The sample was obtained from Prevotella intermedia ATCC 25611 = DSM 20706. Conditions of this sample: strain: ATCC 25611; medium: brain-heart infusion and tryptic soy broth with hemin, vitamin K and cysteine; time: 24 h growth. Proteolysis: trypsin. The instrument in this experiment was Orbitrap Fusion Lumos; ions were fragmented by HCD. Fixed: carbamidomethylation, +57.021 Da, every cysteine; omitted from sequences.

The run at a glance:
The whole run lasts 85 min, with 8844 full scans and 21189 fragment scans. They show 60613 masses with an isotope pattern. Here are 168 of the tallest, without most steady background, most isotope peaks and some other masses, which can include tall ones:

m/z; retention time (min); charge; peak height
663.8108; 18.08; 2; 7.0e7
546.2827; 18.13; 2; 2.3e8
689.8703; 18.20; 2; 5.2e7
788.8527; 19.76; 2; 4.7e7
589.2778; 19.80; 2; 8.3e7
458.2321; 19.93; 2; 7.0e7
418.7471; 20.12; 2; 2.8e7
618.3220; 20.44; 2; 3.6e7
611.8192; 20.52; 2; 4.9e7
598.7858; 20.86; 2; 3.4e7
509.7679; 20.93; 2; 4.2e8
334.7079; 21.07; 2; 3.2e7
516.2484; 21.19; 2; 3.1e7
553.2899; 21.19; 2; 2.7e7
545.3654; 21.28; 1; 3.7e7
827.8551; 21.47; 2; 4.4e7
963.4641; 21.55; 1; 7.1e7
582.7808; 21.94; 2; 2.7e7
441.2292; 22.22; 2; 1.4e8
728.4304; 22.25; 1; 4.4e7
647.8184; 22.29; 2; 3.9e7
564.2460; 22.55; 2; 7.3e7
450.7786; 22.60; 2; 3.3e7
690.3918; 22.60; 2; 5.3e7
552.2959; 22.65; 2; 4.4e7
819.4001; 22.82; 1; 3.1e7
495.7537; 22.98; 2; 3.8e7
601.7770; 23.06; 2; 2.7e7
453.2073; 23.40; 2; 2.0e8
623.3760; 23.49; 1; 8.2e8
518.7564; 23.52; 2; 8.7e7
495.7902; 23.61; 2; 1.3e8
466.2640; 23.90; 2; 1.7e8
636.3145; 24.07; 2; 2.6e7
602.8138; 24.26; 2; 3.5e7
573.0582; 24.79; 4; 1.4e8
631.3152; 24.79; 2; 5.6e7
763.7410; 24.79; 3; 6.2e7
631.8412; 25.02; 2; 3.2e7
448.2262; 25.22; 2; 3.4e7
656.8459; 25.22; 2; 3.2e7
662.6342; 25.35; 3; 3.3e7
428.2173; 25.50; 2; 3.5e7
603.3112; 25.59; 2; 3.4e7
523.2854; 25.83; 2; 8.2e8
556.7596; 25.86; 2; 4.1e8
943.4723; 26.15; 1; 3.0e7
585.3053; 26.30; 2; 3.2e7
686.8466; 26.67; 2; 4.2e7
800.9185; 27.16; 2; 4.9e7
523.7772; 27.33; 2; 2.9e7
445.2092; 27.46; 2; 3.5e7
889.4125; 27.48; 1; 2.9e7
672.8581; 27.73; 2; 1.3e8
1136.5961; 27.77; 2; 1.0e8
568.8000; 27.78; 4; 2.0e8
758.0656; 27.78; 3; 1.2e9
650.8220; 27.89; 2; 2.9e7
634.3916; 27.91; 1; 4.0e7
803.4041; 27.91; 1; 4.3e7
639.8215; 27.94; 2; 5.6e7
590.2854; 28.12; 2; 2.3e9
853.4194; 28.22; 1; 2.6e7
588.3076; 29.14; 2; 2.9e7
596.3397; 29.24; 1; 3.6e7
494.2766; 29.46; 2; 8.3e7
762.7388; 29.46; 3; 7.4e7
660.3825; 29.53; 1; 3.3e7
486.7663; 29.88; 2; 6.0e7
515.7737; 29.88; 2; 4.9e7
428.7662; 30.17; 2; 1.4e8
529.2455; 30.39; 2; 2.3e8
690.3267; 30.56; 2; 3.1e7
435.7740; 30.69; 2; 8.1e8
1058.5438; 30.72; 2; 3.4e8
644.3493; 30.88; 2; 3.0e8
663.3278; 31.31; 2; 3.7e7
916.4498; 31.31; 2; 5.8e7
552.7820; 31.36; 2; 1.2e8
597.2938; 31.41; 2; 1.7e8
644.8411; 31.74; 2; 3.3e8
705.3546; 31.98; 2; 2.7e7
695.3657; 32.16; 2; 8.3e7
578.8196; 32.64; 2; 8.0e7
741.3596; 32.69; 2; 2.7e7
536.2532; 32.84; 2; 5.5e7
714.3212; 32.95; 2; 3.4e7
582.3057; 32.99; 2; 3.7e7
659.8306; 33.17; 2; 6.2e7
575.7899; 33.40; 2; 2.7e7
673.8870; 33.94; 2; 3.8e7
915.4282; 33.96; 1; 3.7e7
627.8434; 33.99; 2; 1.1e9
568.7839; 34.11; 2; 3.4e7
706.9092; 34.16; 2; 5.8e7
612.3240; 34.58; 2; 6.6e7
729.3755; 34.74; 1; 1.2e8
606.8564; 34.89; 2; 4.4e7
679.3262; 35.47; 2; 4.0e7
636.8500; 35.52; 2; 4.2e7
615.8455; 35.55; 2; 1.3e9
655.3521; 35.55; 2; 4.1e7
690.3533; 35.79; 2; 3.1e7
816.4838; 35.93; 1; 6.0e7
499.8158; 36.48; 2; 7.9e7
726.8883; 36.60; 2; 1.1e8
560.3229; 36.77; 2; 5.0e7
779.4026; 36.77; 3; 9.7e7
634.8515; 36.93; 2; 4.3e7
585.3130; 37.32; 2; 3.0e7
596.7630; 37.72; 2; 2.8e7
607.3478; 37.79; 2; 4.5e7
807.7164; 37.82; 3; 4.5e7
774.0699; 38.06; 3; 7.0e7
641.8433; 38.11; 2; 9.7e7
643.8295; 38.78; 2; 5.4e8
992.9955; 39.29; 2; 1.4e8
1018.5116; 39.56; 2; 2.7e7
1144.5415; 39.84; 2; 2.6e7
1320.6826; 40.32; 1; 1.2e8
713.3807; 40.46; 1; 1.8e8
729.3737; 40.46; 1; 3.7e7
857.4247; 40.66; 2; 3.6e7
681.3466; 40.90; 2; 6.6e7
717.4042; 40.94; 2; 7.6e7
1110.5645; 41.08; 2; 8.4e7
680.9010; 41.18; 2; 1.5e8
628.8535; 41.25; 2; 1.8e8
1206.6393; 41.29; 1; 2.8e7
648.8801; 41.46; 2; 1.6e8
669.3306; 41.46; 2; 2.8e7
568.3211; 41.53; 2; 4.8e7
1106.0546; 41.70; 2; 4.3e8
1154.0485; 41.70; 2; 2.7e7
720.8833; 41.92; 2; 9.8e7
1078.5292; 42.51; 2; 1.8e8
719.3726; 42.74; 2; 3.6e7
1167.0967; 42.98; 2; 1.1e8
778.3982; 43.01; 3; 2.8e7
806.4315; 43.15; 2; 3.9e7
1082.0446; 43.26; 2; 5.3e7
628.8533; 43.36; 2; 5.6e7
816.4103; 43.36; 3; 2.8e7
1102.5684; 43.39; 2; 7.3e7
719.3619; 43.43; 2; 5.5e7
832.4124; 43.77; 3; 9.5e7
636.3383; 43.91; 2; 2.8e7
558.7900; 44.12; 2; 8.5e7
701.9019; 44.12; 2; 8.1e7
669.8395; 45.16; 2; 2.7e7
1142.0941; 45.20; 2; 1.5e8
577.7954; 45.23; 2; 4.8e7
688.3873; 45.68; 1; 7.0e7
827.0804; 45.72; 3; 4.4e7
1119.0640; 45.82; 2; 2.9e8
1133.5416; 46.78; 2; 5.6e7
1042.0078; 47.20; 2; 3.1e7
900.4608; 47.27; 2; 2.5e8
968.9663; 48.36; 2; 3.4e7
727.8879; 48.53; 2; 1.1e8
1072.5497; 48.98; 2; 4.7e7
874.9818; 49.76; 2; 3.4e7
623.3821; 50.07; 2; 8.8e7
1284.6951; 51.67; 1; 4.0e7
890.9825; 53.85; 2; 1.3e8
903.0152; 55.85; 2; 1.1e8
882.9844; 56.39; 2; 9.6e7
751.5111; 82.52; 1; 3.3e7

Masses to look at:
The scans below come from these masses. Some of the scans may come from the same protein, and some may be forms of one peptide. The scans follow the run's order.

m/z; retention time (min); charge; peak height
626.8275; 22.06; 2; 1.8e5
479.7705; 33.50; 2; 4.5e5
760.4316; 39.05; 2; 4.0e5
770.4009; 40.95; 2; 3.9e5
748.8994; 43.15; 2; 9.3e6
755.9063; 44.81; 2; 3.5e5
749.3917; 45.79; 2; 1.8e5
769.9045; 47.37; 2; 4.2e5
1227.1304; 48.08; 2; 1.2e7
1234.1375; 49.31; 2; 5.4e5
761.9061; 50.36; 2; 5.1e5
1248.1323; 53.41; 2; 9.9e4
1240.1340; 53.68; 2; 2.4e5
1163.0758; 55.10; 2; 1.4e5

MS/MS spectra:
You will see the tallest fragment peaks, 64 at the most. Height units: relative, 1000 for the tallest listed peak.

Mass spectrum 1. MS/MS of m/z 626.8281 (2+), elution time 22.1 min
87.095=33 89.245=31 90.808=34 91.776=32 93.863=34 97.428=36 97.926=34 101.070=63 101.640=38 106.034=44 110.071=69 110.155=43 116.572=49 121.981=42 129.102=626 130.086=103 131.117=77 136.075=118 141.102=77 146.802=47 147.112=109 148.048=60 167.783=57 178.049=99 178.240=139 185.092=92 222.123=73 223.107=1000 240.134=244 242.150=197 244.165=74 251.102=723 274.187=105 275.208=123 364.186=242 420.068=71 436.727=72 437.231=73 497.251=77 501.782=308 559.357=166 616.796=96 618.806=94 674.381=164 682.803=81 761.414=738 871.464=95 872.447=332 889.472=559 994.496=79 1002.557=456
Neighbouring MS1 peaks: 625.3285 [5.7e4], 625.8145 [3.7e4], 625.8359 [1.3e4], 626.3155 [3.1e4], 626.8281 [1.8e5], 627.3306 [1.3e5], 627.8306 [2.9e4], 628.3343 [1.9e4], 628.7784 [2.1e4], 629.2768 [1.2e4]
Peptide: SYLQSDANVKK
ID confidence: almost certain
From: Chaperone protein HtpG (PI172_2321, A0AAD1BK18)
Fragment ions:
87.095=33 [?] 89.245=31 [?] 90.808=34 [?] 91.776=32 [?] 93.863=34 [?] 97.428=36 [?] 97.926=34 [?] 101.070=63 [imm. Q] 101.640=38 [?] 106.034=44 [?] 110.071=69 [?] 110.155=43 [?] 116.572=49 [?] 121.981=42 [?] 129.102=626 [y1-H2O] 130.086=103 [y1-NH3] 131.117=77 [?] 136.075=118 [imm. Y] 141.102=77 [?] 146.802=47 [?] 147.112=109 [y1] 148.048=60 [?] 167.783=57 [?] 178.049=99 [?] 178.240=139 [?] 185.092=92 [?] 222.123=73 [?] 223.107=1000 [a2] 240.134=244 [?] 242.150=197 [int LQ] 244.165=74 [?] 251.102=723 [b2] 274.187=105 [?] 275.208=123 [y2] 364.186=242 [b3] 420.068=71 [?] 436.727=72 [y8-NH3(2+)] 437.231=73 [y8-NH3(2+)+i] 497.251=77 [?] 501.782=308 [y9(2+)] 559.357=166 [y5] 616.796=96 [?] 618.806=94 [?] 674.381=164 [y6] 682.803=81 [?] 761.414=738 [y7] 871.464=95 [y8-H2O] 872.447=332 [y8-NH3] 889.472=559 [y8] 994.496=79 [?] 1002.557=456 [y9]

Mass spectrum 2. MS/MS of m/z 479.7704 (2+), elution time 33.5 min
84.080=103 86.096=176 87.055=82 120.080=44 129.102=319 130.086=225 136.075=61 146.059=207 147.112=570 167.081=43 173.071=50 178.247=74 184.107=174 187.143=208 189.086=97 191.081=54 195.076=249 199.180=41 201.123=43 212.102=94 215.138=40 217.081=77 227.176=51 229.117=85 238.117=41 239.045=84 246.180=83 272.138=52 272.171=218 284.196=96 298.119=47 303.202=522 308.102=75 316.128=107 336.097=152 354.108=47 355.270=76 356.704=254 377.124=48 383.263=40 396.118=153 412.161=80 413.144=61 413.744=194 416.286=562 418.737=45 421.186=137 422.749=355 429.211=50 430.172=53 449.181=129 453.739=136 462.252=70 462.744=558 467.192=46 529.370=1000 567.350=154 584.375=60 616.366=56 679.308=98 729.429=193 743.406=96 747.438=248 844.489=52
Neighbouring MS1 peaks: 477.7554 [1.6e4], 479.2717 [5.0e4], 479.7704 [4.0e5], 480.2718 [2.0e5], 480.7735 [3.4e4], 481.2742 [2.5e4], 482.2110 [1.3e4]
Peptide: WENILGVK
ID confidence: highly likely
Not ruled out: EWNILGVK - less likely
Two adjacent residues could be the other way round.
From: M48 family peptidase (CTM50_09735, A0A2D3ND27)
Fragment ions (first sequence):
84.080=103 [imm. K-NH3] 86.096=176 [imm. L/I] 87.055=82 [imm. N] 120.080=44 [?] 129.102=319 [y1-H2O] 130.086=225 [y1-NH3] 136.075=61 [?] 146.059=207 [?] 147.112=570 [y1] 167.081=43 [?] 173.071=50 [?] 178.247=74 [?] 184.107=174 [?] 187.143=208 [?] 189.086=97 [?] 191.081=54 [?] 195.076=249 [?] 199.180=41 [?] 201.123=43 [?] 212.102=94 [?] 215.138=40 [?] 217.081=77 [?] 227.176=51 [?] 229.117=85 [?] 238.117=41 [?] 239.045=84 [?] 246.180=83 [y2] 272.138=52 [?] 272.171=218 [?] 284.196=96 [int ILG] 298.119=47 [b2-H2O] 303.202=522 [y3] 308.102=75 [?] 316.128=107 [b2] 336.097=152 [?] 354.108=47 [?] 355.270=76 [?] 356.704=254 [?] 377.124=48 [?] 383.263=40 [int ILGV] 396.118=153 [?] 412.161=80 [b3-H2O] 413.144=61 [b3-NH3] 413.744=194 [?] 416.286=562 [y4] 418.737=45 [?] 421.186=137 [?] 422.749=355 [?] 429.211=50 [?] 430.172=53 [b3] 449.181=129 [?] 453.739=136 [?] 462.252=70 [?] 462.744=558 [?] 467.192=46 [?] 529.370=1000 [y5] 567.350=154 [?] 584.375=60 [?] 616.366=56 [?] 679.308=98 [?] 729.429=193 [?] 743.406=96 [?] 747.438=248 [?] 844.489=52 [?]

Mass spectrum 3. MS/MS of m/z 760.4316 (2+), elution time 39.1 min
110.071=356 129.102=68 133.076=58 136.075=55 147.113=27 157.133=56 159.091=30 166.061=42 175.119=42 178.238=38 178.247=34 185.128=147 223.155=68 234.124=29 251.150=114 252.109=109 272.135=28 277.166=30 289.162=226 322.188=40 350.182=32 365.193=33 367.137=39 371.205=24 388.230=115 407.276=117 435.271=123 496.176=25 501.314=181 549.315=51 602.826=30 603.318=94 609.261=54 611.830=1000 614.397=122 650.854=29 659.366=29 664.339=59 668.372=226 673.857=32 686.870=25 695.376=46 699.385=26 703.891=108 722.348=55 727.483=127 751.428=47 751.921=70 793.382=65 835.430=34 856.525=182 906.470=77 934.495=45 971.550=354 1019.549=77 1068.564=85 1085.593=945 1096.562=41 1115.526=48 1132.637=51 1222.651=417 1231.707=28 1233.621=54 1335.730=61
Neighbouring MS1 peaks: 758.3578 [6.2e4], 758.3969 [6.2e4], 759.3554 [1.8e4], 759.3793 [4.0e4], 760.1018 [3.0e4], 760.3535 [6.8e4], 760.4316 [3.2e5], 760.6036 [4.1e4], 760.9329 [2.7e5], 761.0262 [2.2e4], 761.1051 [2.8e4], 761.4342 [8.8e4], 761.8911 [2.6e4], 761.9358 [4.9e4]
Peptide: IAIHNDELILVGGR
ID confidence: almost certain
From: a variant or close relative of Uncharacterized protein (CUB97_05670, A0A2M8M971)
Fragment ions:
110.071=356 [imm. H] 129.102=68 [?] 133.076=58 [?] 136.075=55 [?] 147.113=27 [?] 157.133=56 [a2] 159.091=30 [?] 166.061=42 [?] 175.119=42 [y1] 178.238=38 [?] 178.247=34 [?] 185.128=147 [b2] 223.155=68 [int IH-CO] 234.124=29 [?] 251.150=114 [int IH] 252.109=109 [int HN] 272.135=28 [y3-NH3] 277.166=30 [?] 289.162=226 [y3] 322.188=40 [int AIH] 350.182=32 [?] 365.193=33 [int IHN] 367.137=39 [int HND] 371.205=24 [y4-NH3] 388.230=115 [y4] 407.276=117 [a4] 435.271=123 [b4] 496.176=25 [int HNDE] 501.314=181 [y5] 549.315=51 [b5] 602.826=30 [y11-H2O(2+)] 603.318=94 [y11-NH3(2+)] 609.261=54 [?] 611.830=1000 [y11(2+)] 614.397=122 [y6] 650.854=29 [?] 659.366=29 [y12-H2O(2+)] 664.339=59 [b6] 668.372=226 [y12(2+)] 673.857=32 [?] 686.870=25 [?] 695.376=46 [y13-NH3(2+)] 699.385=26 [?] 703.891=108 [y13(2+)] 722.348=55 [?] 727.483=127 [y7] 751.428=47 [precursor-H2O(2+)] 751.921=70 [precursor-NH3(2+)] 793.382=65 [b7] 835.430=34 [?] 856.525=182 [y8] 906.470=77 [b8] 934.495=45 [?] 971.550=354 [y9] 1019.549=77 [b9] 1068.564=85 [y10-NH3] 1085.593=945 [y10] 1096.562=41 [?] 1115.526=48 [?] 1132.637=51 [b10] 1222.651=417 [y11] 1231.707=28 [b11] 1233.621=54 [?] 1335.730=61 [y12]

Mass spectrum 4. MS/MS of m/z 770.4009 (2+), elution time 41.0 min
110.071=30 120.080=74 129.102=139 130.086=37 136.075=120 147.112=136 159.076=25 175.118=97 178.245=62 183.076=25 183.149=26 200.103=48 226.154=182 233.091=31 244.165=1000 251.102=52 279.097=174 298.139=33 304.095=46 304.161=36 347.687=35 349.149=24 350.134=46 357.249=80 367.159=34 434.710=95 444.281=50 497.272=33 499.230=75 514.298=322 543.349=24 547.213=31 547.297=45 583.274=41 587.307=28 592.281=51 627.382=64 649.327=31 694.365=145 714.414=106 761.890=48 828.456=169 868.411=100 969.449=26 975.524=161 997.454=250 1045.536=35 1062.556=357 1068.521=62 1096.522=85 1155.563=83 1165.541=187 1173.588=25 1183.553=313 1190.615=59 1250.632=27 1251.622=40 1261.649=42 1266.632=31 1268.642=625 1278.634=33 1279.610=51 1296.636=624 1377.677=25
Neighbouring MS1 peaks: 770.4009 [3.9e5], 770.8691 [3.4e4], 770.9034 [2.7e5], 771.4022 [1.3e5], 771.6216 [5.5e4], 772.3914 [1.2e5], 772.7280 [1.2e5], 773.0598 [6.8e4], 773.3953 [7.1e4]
Peptide: none found

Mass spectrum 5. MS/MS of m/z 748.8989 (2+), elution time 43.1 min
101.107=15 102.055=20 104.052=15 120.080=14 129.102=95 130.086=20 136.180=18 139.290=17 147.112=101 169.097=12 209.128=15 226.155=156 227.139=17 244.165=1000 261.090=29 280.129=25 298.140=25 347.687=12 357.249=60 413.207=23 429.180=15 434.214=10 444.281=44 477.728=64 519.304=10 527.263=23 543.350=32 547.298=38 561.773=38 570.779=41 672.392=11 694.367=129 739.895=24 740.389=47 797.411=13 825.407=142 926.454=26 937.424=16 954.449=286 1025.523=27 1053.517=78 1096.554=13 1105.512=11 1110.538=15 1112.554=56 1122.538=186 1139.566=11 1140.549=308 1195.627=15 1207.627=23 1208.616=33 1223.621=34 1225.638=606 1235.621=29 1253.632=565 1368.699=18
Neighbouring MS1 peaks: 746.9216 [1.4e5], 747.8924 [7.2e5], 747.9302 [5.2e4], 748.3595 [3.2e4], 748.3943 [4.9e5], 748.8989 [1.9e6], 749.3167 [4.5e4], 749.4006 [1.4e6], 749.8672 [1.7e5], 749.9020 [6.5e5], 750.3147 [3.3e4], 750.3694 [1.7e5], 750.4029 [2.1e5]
Peptide: RYNLFMEVSLPK
ID confidence: almost certain
From: a variant or close relative of Uncharacterized protein (CUB97_05670, A0A2M8M971)
Fragment ions:
101.107=15 [imm. K] 102.055=20 [imm. E] 104.052=15 [imm. M] 120.080=14 [imm. F] 129.102=95 [y1-H2O] 130.086=20 [y1-NH3] 136.180=18 [?] 139.290=17 [?] 147.112=101 [y1] 169.097=12 [?] 209.128=15 [?] 226.155=156 [y2-H2O] 227.139=17 [y2-NH3] 244.165=1000 [y2] 261.090=29 [int ME] 280.129=25 [?] 298.140=25 [?] 347.687=12 [?] 357.249=60 [y3] 413.207=23 [b6(2+)] 429.180=15 [?] 434.214=10 [b3] 444.281=44 [y4] 477.728=64 [b7(2+)] 519.304=10 [a4] 527.263=23 [b8(2+)] 543.350=32 [y5] 547.298=38 [b4] 561.773=38 [b9-H2O(2+)] 570.779=41 [b9(2+)] 672.392=11 [y6] 694.367=129 [b5] 739.895=24 [precursor-H2O(2+)] 740.389=47 [precursor-NH3(2+)] 797.411=13 [a6] 825.407=142 [b6] 926.454=26 [a7] 937.424=16 [b7-NH3] 954.449=286 [b7] 1025.523=27 [a8] 1053.517=78 [b8] 1096.554=13 [?] 1105.512=11 [?] 1110.538=15 [?] 1112.554=56 [a9] 1122.538=186 [b9-H2O] 1139.566=11 [?] 1140.549=308 [b9] 1195.627=15 [?] 1207.627=23 [?] 1208.616=33 [?] 1223.621=34 [?] 1225.638=606 [a10] 1235.621=29 [b10-H2O] 1253.632=565 [b10] 1368.699=18 [?]

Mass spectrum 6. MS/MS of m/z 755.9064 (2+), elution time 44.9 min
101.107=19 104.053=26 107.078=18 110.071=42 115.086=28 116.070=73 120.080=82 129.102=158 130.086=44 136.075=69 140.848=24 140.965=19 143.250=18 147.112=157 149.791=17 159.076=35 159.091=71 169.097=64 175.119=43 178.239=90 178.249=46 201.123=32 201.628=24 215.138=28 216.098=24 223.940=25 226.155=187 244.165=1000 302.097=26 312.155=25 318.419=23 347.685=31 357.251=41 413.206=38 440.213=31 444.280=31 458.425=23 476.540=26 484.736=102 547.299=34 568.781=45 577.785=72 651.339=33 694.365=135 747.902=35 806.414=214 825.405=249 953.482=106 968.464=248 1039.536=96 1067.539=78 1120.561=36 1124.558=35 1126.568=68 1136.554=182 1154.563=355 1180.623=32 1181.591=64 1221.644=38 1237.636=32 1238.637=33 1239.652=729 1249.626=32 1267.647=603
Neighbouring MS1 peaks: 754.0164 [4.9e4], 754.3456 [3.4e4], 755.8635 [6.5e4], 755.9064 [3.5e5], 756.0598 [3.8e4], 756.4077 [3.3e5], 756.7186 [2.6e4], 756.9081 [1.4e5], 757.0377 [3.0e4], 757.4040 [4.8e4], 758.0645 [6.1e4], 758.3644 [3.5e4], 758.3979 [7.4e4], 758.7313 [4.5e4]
Against scan 5, this peptide measures about 14.01 Da heavier. The peaks in common include that scan's b4, b5, b6, b6(2+), y1, y2, y3 and y4. Moved by the same mass, divided by the ion's charge: scan 5's b7 to 968.464, b7(2+) to 484.736, b8 to 1067.539, b9 to 1154.563, b9(2+) to 577.785.
Peptide: RYNLFME[Methyl]VSLPK
ID confidence: highly likely
From: a variant or close relative of Uncharacterized protein (CUB97_05670, A0A2M8M971)
Fragment ions:
101.107=19 [imm. K] 104.053=26 [imm. M] 107.078=18 [?] 110.071=42 [?] 115.086=28 [?] 116.070=73 [?] 120.080=82 [imm. F] 129.102=158 [y1-H2O] 130.086=44 [y1-NH3] 136.075=69 [imm. Y] 140.848=24 [?] 140.965=19 [?] 143.250=18 [?] 147.112=157 [y1] 149.791=17 [?] 159.076=35 [?] 159.091=71 [?] 169.097=64 [?] 175.119=43 [?] 178.239=90 [?] 178.249=46 [?] 201.123=32 [int SL] 201.628=24 [?] 215.138=28 [?] 216.098=24 [?] 223.940=25 [?] 226.155=187 [y2-H2O] 244.165=1000 [y2] 302.097=26 [?] 312.155=25 [?] 318.419=23 [?] 347.685=31 [?] 357.251=41 [y3] 413.206=38 [b6(2+)] 440.213=31 [?] 444.280=31 [y4] 458.425=23 [?] 476.540=26 [?] 484.736=102 [b7(2+)] 547.299=34 [b4] 568.781=45 [b9-H2O(2+)] 577.785=72 [b9(2+)] 651.339=33 [?] 694.365=135 [b5] 747.902=35 [?] 806.414=214 [?] 825.405=249 [b6] 953.482=106 [?] 968.464=248 [b7] 1039.536=96 [a8] 1067.539=78 [b8] 1120.561=36 [?] 1124.558=35 [?] 1126.568=68 [a9] 1136.554=182 [b9-H2O] 1154.563=355 [b9] 1180.623=32 [?] 1181.591=64 [?] 1221.644=38 [?] 1237.636=32 [?] 1238.637=33 [?] 1239.652=729 [a10] 1249.626=32 [b10-H2O] 1267.647=603 [b10]

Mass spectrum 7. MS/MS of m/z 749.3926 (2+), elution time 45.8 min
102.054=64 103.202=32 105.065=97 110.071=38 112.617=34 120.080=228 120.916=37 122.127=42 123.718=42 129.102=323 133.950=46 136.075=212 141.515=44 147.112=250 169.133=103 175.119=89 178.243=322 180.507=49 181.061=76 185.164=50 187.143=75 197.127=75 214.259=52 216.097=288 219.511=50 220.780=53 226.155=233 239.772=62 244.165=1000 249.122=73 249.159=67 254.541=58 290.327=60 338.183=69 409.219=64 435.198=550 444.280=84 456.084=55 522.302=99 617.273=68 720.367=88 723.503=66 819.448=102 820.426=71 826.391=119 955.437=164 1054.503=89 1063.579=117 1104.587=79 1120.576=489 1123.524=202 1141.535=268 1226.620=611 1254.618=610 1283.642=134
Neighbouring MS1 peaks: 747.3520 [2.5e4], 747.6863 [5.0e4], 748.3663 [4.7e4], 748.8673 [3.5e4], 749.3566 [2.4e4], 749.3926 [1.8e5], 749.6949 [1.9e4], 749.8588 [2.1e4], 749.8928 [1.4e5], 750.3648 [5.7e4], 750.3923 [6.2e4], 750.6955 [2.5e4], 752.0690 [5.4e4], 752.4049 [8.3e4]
Compared with scan 5, this peptide measures about 0.99 Da heavier. Recurring here: that scan's y1, y2 and y4. Shifted by that mass: scan 5's b3 to 435.198, b6 to 826.391, b7 to 955.437, b8 to 1054.503, b9 to 1141.535.
Peptide: RYN[Deamidated]LFMEVSLPK
ID confidence: almost certain
From: a variant or close relative of Uncharacterized protein (CUB97_05670, A0A2M8M971)
Fragment ions:
102.054=64 [imm. E] 103.202=32 [?] 105.065=97 [?] 110.071=38 [?] 112.617=34 [?] 120.080=228 [imm. F] 120.916=37 [?] 122.127=42 [?] 123.718=42 [?] 129.102=323 [y1-H2O] 133.950=46 [?] 136.075=212 [imm. Y] 141.515=44 [?] 147.112=250 [y1] 169.133=103 [?] 175.119=89 [?] 178.243=322 [?] 180.507=49 [?] 181.061=76 [?] 185.164=50 [?] 187.143=75 [?] 197.127=75 [?] 214.259=52 [?] 216.097=288 [?] 219.511=50 [?] 220.780=53 [?] 226.155=233 [y2-H2O] 239.772=62 [?] 244.165=1000 [y2] 249.122=73 [?] 249.159=67 [?] 254.541=58 [?] 290.327=60 [?] 338.183=69 [?] 409.219=64 [?] 435.198=550 [b3] 444.280=84 [y4] 456.084=55 [?] 522.302=99 [?] 617.273=68 [?] 720.367=88 [?] 723.503=66 [?] 819.448=102 [?] 820.426=71 [?] 826.391=119 [b6] 955.437=164 [b7] 1054.503=89 [b8] 1063.579=117 [y9] 1104.587=79 [?] 1120.576=489 [?] 1123.524=202 [b9-H2O] 1141.535=268 [b9] 1226.620=611 [a10] 1254.618=610 [b10] 1283.642=134 [?]

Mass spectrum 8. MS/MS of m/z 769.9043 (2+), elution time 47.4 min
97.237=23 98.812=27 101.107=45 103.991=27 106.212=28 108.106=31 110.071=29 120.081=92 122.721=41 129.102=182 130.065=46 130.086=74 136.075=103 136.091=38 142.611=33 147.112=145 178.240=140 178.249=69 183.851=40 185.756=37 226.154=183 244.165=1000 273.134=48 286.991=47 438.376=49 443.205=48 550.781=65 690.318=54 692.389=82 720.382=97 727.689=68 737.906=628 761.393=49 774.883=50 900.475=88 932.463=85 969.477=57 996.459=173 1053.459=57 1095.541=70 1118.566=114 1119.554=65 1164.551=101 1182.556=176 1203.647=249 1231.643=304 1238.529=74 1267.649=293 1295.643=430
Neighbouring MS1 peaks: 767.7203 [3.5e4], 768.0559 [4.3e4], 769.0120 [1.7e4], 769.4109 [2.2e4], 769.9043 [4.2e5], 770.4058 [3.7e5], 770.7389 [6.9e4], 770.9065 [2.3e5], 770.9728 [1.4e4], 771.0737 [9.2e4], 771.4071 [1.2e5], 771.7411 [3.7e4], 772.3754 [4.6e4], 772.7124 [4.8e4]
Compared with scan 5, this peptide measures about 42.01 Da heavier. Recurring here: scan 5's y1 and y2. Moved by the same mass: that scan's b7 to 996.459, b9 to 1182.556, b10 to 1295.643.
Peptide: [Delta:H(2)C(2)]-RYNLFM[Oxidation]EVSLPK
ID confidence: more likely than not
From: a variant or close relative of Uncharacterized protein (CUB97_05670, A0A2M8M971), if the peptide is right
Fragment ions:
97.237=23 [?] 98.812=27 [?] 101.107=45 [imm. K] 103.991=27 [?] 106.212=28 [?] 108.106=31 [?] 110.071=29 [?] 120.081=92 [imm. F] 122.721=41 [?] 129.102=182 [y1-H2O] 130.065=46 [?] 130.086=74 [y1-NH3] 136.075=103 [imm. Y] 136.091=38 [?] 142.611=33 [?] 147.112=145 [y1] 178.240=140 [?] 178.249=69 [?] 183.851=40 [?] 185.756=37 [?] 226.154=183 [y2-H2O] 244.165=1000 [y2] 273.134=48 [?] 286.991=47 [?] 438.376=49 [?] 443.205=48 [b3-NH3] 550.781=65 [?] 690.318=54 [?] 692.389=82 [a5] 720.382=97 [b5] 727.689=68 [?] 737.906=628 [precursor-CH4SO(2+)] 761.393=49 [precursor-NH3(2+)] 774.883=50 [?] 900.475=88 [?] 932.463=85 [b7-CH4SO] 969.477=57 [?] 996.459=173 [b7] 1053.459=57 [?] 1095.541=70 [?] 1118.566=114 [b9-CH4SO] 1119.554=65 [?] 1164.551=101 [b9-H2O] 1182.556=176 [b9] 1203.647=249 [?] 1231.643=304 [b10-CH4SO] 1238.529=74 [?] 1267.649=293 [a10] 1295.643=430 [b10]

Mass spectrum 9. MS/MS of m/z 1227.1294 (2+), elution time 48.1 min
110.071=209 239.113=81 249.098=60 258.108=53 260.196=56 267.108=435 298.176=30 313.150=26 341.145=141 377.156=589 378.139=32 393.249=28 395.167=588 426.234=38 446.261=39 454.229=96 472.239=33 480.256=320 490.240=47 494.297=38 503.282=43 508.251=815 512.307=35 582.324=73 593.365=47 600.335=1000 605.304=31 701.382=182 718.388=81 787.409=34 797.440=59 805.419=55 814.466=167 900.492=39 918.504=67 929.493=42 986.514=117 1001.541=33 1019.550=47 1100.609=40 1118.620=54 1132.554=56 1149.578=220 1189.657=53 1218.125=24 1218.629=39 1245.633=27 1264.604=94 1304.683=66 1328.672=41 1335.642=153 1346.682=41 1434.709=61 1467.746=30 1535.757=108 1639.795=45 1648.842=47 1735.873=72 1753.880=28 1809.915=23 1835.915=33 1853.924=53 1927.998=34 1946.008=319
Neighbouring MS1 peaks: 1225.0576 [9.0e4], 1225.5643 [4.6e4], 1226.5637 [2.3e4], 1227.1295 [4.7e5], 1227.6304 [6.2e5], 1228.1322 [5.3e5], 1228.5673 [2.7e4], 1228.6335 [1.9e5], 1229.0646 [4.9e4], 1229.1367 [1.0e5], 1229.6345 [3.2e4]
Peptide: HEQIPLSLTVADYGDLTPGGELK
ID confidence: almost certain
From: a variant or close relative of Uncharacterized protein (CUB97_05670, A0A2M8M971)
Fragment ions:
110.071=209 [imm. H] 239.113=81 [a2] 249.098=60 [b2-H2O] 258.108=53 [int EQ] 260.196=56 [y2] 267.108=435 [b2] 298.176=30 [int PLS] 313.150=26 [int TPGG] 341.145=141 [int PGGE] 377.156=589 [b3-H2O] 378.139=32 [b3-NH3] 393.249=28 [?] 395.167=588 [b3] 426.234=38 [?] 446.261=39 [y4] 454.229=96 [int PGGEL] 472.239=33 [?] 480.256=320 [a4] 490.240=47 [b4-H2O] 494.297=38 [?] 503.282=43 [y5] 508.251=815 [b4] 512.307=35 [int PLSLT] 582.324=73 [y6-H2O] 593.365=47 [?] 600.335=1000 [y6] 605.304=31 [b5] 701.382=182 [y7] 718.388=81 [b6] 787.409=34 [b7-H2O] 797.440=59 [y8-NH3] 805.419=55 [b7] 814.466=167 [y8] 900.492=39 [b8-H2O] 918.504=67 [b8] 929.493=42 [y9] 986.514=117 [y10] 1001.541=33 [b9-H2O] 1019.550=47 [b9] 1100.609=40 [b10-H2O] 1118.620=54 [b10] 1132.554=56 [y11-NH3] 1149.578=220 [y11] 1189.657=53 [b11] 1218.125=24 [precursor-H2O(2+)] 1218.629=39 [precursor-H2O(2+)+i] 1245.633=27 [?] 1264.604=94 [y12] 1304.683=66 [b12] 1328.672=41 [?] 1335.642=153 [y13] 1346.682=41 [?] 1434.709=61 [y14] 1467.746=30 [b13] 1535.757=108 [y15] 1639.795=45 [b15] 1648.842=47 [y16] 1735.873=72 [y17] 1753.880=28 [?] 1809.915=23 [?] 1835.915=33 [b17-H2O] 1853.924=53 [b17] 1927.998=34 [y19-H2O] 1946.008=319 [y19]

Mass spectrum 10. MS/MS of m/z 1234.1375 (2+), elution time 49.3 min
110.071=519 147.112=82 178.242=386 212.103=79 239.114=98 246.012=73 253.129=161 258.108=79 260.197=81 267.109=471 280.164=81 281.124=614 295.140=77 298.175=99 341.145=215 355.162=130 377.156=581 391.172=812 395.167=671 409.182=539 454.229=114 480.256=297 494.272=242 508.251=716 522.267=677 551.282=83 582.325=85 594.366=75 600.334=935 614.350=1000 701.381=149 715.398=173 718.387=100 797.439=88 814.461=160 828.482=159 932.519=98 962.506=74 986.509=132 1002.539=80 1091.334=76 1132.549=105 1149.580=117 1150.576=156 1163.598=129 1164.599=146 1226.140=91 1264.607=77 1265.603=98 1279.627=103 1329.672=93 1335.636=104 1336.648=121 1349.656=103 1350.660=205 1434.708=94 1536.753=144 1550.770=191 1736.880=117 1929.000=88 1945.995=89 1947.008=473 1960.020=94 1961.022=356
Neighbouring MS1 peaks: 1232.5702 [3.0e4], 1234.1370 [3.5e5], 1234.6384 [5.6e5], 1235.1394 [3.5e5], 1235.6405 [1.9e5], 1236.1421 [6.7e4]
Peptide: HE[Methyl]QIPLSLTVADYGDLTPGGELK
ID confidence: about even
From: a variant or close relative of Uncharacterized protein (CUB97_05670, A0A2M8M971), if the peptide is right
Fragment ions:
110.071=519 [imm. H] 147.112=82 [y1] 178.242=386 [?] 212.103=79 [int PGG] 239.114=98 [?] 246.012=73 [?] 253.129=161 [a2] 258.108=79 [?] 260.197=81 [y2] 267.109=471 [?] 280.164=81 [int PLS-H2O] 281.124=614 [b2] 295.140=77 [?] 298.175=99 [int PLS] 341.145=215 [int PGGE] 355.162=130 [?] 377.156=581 [?] 391.172=812 [b3-H2O] 395.167=671 [?] 409.182=539 [b3] 454.229=114 [int PGGEL] 480.256=297 [?] 494.272=242 [a4] 508.251=716 [?] 522.267=677 [b4] 551.282=83 [?] 582.325=85 [y6-H2O] 594.366=75 [?] 600.334=935 [y6] 614.350=1000 [?] 701.381=149 [y7] 715.398=173 [?] 718.387=100 [?] 797.439=88 [y8-NH3] 814.461=160 [y8] 828.482=159 [?] 932.519=98 [b8] 962.506=74 [?] 986.509=132 [y10] 1002.539=80 [?] 1091.334=76 [?] 1132.549=105 [y11-NH3] 1149.580=117 [y11] 1150.576=156 [y11+i] 1163.598=129 [?] 1164.599=146 [?] 1226.140=91 [?] 1264.607=77 [y12] 1265.603=98 [y12+i] 1279.627=103 [?] 1329.672=93 [?] 1335.636=104 [y13] 1336.648=121 [y13+i] 1349.656=103 [?] 1350.660=205 [?] 1434.708=94 [y14] 1536.753=144 [?] 1550.770=191 [?] 1736.880=117 [?] 1929.000=88 [y19-NH3] 1945.995=89 [y19] 1947.008=473 [?] 1960.020=94 [?] 1961.022=356 [?]

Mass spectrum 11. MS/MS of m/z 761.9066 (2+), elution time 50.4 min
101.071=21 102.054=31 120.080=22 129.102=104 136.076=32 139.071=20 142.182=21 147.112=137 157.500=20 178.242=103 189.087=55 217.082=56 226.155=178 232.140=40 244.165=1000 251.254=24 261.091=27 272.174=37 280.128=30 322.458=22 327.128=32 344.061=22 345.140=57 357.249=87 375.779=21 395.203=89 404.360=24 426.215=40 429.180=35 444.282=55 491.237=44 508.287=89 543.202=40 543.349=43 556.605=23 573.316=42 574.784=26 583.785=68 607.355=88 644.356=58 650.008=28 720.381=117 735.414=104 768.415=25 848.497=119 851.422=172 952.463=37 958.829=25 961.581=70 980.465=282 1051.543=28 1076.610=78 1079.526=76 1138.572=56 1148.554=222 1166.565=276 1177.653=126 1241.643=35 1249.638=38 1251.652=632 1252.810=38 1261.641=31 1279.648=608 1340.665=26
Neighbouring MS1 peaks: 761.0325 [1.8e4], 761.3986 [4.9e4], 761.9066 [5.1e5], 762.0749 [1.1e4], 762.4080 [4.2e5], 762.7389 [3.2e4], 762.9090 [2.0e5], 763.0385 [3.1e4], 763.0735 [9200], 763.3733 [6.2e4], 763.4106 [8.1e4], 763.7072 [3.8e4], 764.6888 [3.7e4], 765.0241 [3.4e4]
Peptide: [Delta:H(2)C(2)]-RYNLFMEVSLPK
ID confidence: about even
From: a variant or close relative of Uncharacterized protein (CUB97_05670, A0A2M8M971), if the peptide is right
Fragment ions:
101.071=21 [?] 102.054=31 [imm. E] 120.080=22 [imm. F] 129.102=104 [y1-H2O] 136.076=32 [imm. Y] 139.071=20 [?] 142.182=21 [?] 147.112=137 [y1] 157.500=20 [?] 178.242=103 [?] 189.087=55 [?] 217.082=56 [?] 226.155=178 [y2-H2O] 232.140=40 [?] 244.165=1000 [y2] 251.254=24 [?] 261.091=27 [int ME] 272.174=37 [?] 280.128=30 [?] 322.458=22 [?] 327.128=32 [?] 344.061=22 [?] 345.140=57 [?] 357.249=87 [y3] 375.779=21 [?] 395.203=89 [?] 404.360=24 [?] 426.215=40 [b6(2+)] 429.180=35 [?] 444.282=55 [y4] 491.237=44 [?] 508.287=89 [?] 543.202=40 [?] 543.349=43 [y5] 556.605=23 [?] 573.316=42 [b4] 574.784=26 [b9-H2O(2+)] 583.785=68 [b9(2+)] 607.355=88 [?] 644.356=58 [?] 650.008=28 [?] 720.381=117 [b5] 735.414=104 [?] 768.415=25 [?] 848.497=119 [?] 851.422=172 [b6] 952.463=37 [a7] 958.829=25 [?] 961.581=70 [?] 980.465=282 [b7] 1051.543=28 [a8] 1076.610=78 [?] 1079.526=76 [b8] 1138.572=56 [a9] 1148.554=222 [b9-H2O] 1166.565=276 [b9] 1177.653=126 [?] 1241.643=35 [?] 1249.638=38 [?] 1251.652=632 [a10] 1252.810=38 [?] 1261.641=31 [b10-H2O] 1279.648=608 [b10] 1340.665=26 [?]

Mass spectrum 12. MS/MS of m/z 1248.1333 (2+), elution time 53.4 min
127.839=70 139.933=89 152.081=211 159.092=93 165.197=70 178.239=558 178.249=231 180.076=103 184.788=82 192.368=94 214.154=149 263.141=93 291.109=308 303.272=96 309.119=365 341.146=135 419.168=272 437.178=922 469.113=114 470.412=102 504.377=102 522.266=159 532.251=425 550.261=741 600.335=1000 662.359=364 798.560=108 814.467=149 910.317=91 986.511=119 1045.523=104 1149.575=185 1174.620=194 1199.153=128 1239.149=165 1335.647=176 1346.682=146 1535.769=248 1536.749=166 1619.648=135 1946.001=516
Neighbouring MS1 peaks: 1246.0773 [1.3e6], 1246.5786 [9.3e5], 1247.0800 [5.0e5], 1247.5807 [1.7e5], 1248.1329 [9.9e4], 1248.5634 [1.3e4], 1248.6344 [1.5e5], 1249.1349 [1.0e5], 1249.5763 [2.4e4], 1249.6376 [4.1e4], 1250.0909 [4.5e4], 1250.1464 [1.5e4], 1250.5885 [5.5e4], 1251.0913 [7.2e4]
Peptide: [Acetyl]-HEQIPLSLTVADYGDLTPGGELK
ID confidence: about even
From: a variant or close relative of Uncharacterized protein (CUB97_05670, A0A2M8M971), if the peptide is right
Fragment ions:
127.839=70 [?] 139.933=89 [?] 152.081=211 [a1] 159.092=93 [?] 165.197=70 [?] 178.239=558 [?] 178.249=231 [?] 180.076=103 [b1] 184.788=82 [?] 192.368=94 [?] 214.154=149 [?] 263.141=93 [?] 291.109=308 [b2-H2O] 303.272=96 [?] 309.119=365 [b2] 341.146=135 [int PGGE] 419.168=272 [b3-H2O] 437.178=922 [b3] 469.113=114 [?] 470.412=102 [?] 504.377=102 [?] 522.266=159 [a4] 532.251=425 [b4-H2O] 550.261=741 [b4] 600.335=1000 [y6] 662.359=364 [?] 798.560=108 [?] 814.467=149 [y8] 910.317=91 [?] 986.511=119 [y10] 1045.523=104 [?] 1149.575=185 [y11] 1174.620=194 [?] 1199.153=128 [?] 1239.149=165 [?] 1335.647=176 [y13] 1346.682=146 [b12] 1535.769=248 [y15] 1536.749=166 [?] 1619.648=135 [?] 1946.001=516 [y19]

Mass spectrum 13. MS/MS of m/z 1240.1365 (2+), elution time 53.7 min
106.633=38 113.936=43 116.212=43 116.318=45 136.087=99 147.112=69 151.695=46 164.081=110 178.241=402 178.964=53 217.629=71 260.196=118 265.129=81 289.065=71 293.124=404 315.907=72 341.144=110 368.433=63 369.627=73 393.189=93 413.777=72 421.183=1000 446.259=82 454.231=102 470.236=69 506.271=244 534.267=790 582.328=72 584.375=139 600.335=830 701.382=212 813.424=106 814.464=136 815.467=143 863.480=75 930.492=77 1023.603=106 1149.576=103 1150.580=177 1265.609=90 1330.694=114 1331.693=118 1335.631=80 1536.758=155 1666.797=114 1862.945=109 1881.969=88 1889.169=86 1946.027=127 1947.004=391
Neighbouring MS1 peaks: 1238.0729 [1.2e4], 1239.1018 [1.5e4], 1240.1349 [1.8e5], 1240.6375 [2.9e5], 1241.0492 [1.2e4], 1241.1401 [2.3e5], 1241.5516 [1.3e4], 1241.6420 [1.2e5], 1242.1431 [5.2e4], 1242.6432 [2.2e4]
Against scan 9, this peptide measures about 26.01 Da heavier. Shared peaks include that scan's y2, y4, y6, y7, y8, y11, y13 and y19. Moved by the same mass: scan 9's b2 to 293.124, b3 to 421.183, b4 to 534.267, b12 to 1330.694.
Peptide: [Delta:H(2)C(2)]-HEQIPLSLTVADYGDLTPGGELK
ID confidence: highly likely
From: a variant or close relative of Uncharacterized protein (CUB97_05670, A0A2M8M971)
Fragment ions:
106.633=38 [?] 113.936=43 [?] 116.212=43 [?] 116.318=45 [?] 136.087=99 [a1] 147.112=69 [y1] 151.695=46 [?] 164.081=110 [b1] 178.241=402 [?] 178.964=53 [?] 217.629=71 [?] 260.196=118 [y2] 265.129=81 [a2] 289.065=71 [?] 293.124=404 [b2] 315.907=72 [?] 341.144=110 [int PGGE] 368.433=63 [?] 369.627=73 [?] 393.189=93 [a3] 413.777=72 [?] 421.183=1000 [b3] 446.259=82 [y4] 454.231=102 [int PGGEL] 470.236=69 [?] 506.271=244 [a4] 534.267=790 [b4] 582.328=72 [y6-H2O] 584.375=139 [?] 600.335=830 [y6] 701.382=212 [y7] 813.424=106 [b7-H2O] 814.464=136 [y8] 815.467=143 [y8+i] 863.480=75 [?] 930.492=77 [?] 1023.603=106 [?] 1149.576=103 [y11] 1150.580=177 [?] 1265.609=90 [?] 1330.694=114 [b12] 1331.693=118 [b12+i] 1335.631=80 [y13] 1536.758=155 [?] 1666.797=114 [?] 1862.945=109 [?] 1881.969=88 [?] 1889.169=86 [?] 1946.027=127 [y19] 1947.004=391 [?]

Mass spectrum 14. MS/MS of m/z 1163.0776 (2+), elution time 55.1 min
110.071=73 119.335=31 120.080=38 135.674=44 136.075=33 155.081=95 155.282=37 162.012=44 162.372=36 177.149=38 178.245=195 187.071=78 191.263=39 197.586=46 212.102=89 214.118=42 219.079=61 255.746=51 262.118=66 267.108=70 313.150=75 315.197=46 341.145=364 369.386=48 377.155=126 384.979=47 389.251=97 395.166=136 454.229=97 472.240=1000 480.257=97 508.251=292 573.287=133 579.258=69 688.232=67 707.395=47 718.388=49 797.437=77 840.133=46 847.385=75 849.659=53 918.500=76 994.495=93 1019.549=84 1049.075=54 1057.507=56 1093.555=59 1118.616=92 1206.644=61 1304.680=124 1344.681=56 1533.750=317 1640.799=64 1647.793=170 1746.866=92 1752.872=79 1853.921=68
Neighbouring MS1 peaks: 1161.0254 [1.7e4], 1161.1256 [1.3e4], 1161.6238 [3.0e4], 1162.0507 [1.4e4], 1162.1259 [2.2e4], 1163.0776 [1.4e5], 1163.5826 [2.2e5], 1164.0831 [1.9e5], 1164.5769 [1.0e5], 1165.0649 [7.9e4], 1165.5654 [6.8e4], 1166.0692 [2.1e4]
Against scan 9, this peptide measures about 128.10 Da lighter. Shared peaks include that scan's b3, b4, b6, b8, b9, b10, b12 and b17. Moved by the same mass: scan 9's y6 to 472.240 (y5 here), y7 to 573.287 (y6 here).
Peptide: HEQIPLSLTVADYGDLTPGGEL
ID confidence: highly likely
From: Uncharacterized protein (CUB97_05670, A0A2M8M971)
Fragment ions:
110.071=73 [imm. H] 119.335=31 [?] 120.080=38 [?] 135.674=44 [?] 136.075=33 [imm. Y] 155.081=95 [int PG] 155.282=37 [?] 162.012=44 [?] 162.372=36 [?] 177.149=38 [?] 178.245=195 [?] 187.071=78 [int AD] 191.263=39 [?] 197.586=46 [?] 212.102=89 [int PGG] 214.118=42 [?] 219.079=61 [?] 255.746=51 [?] 262.118=66 [?] 267.108=70 [b2] 313.150=75 [int TPGG] 315.197=46 [?] 341.145=364 [int PGGE] 369.386=48 [?] 377.155=126 [b3-H2O] 384.979=47 [?] 389.251=97 [?] 395.166=136 [b3] 454.229=97 [y5-H2O] 472.240=1000 [y5] 480.257=97 [a4] 508.251=292 [b4] 573.287=133 [y6] 579.258=69 [?] 688.232=67 [?] 707.395=47 [?] 718.388=49 [b6] 797.437=77 [?] 840.133=46 [?] 847.385=75 [?] 849.659=53 [?] 918.500=76 [b8] 994.495=93 [?] 1019.549=84 [b9] 1049.075=54 [?] 1057.507=56 [?] 1093.555=59 [?] 1118.616=92 [b10] 1206.644=61 [?] 1304.680=124 [b12] 1344.681=56 [?] 1533.750=317 [?] 1640.799=64 [?] 1647.793=170 [?] 1746.866=92 [?] 1752.872=79 [b16] 1853.921=68 [b17]

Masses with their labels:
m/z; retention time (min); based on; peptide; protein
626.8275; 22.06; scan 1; SYLQSDANVKK; Chaperone protein HtpG (A0AAD1BK18)
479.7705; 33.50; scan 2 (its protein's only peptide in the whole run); WENILGVK; M48 family peptidase (A0A2D3ND27) (rests on one peptide)
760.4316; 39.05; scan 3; IAIHNDELILVGGR; a variant or close relative of Uncharacterized protein (A0A2M8M971)
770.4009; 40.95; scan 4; not assigned; -
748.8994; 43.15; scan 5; RYNLFMEVSLPK; a variant or close relative of Uncharacterized protein (A0A2M8M971)
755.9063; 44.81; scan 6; RYNLFME[Methyl]VSLPK; a variant or close relative of Uncharacterized protein (A0A2M8M971)
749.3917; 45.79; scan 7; RYN[Deamidated]LFMEVSLPK; a variant or close relative of Uncharacterized protein (A0A2M8M971)
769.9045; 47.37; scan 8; [Delta:H(2)C(2)]-RYNLFM[Oxidation]EVSLPK (uncertain); a variant or close relative of Uncharacterized protein (A0A2M8M971), if the peptide is right
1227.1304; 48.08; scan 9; HEQIPLSLTVADYGDLTPGGELK; a variant or close relative of Uncharacterized protein (A0A2M8M971)
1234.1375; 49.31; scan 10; HE[Methyl]QIPLSLTVADYGDLTPGGELK (only a guess); a variant or close relative of Uncharacterized protein (A0A2M8M971), if the peptide is right
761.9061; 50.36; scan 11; [Delta:H(2)C(2)]-RYNLFMEVSLPK (only a guess); a variant or close relative of Uncharacterized protein (A0A2M8M971), if the peptide is right
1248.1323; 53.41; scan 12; [Acetyl]-HEQIPLSLTVADYGDLTPGGELK (only a guess); a variant or close relative of Uncharacterized protein (A0A2M8M971), if the peptide is right
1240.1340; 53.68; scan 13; [Delta:H(2)C(2)]-HEQIPLSLTVADYGDLTPGGELK; a variant or close relative of Uncharacterized protein (A0A2M8M971)
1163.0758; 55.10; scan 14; HEQIPLSLTVADYGDLTPGGEL; Uncharacterized protein (A0A2M8M971)

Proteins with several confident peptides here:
- Scans 3, 5, 6, 7, 9, 13 and 14: 4 peptides of Uncharacterized protein (CUB97_05670, A0A2M8M971) or of its close relatives. Scans 8, 10, 11 and 12 may belong here too.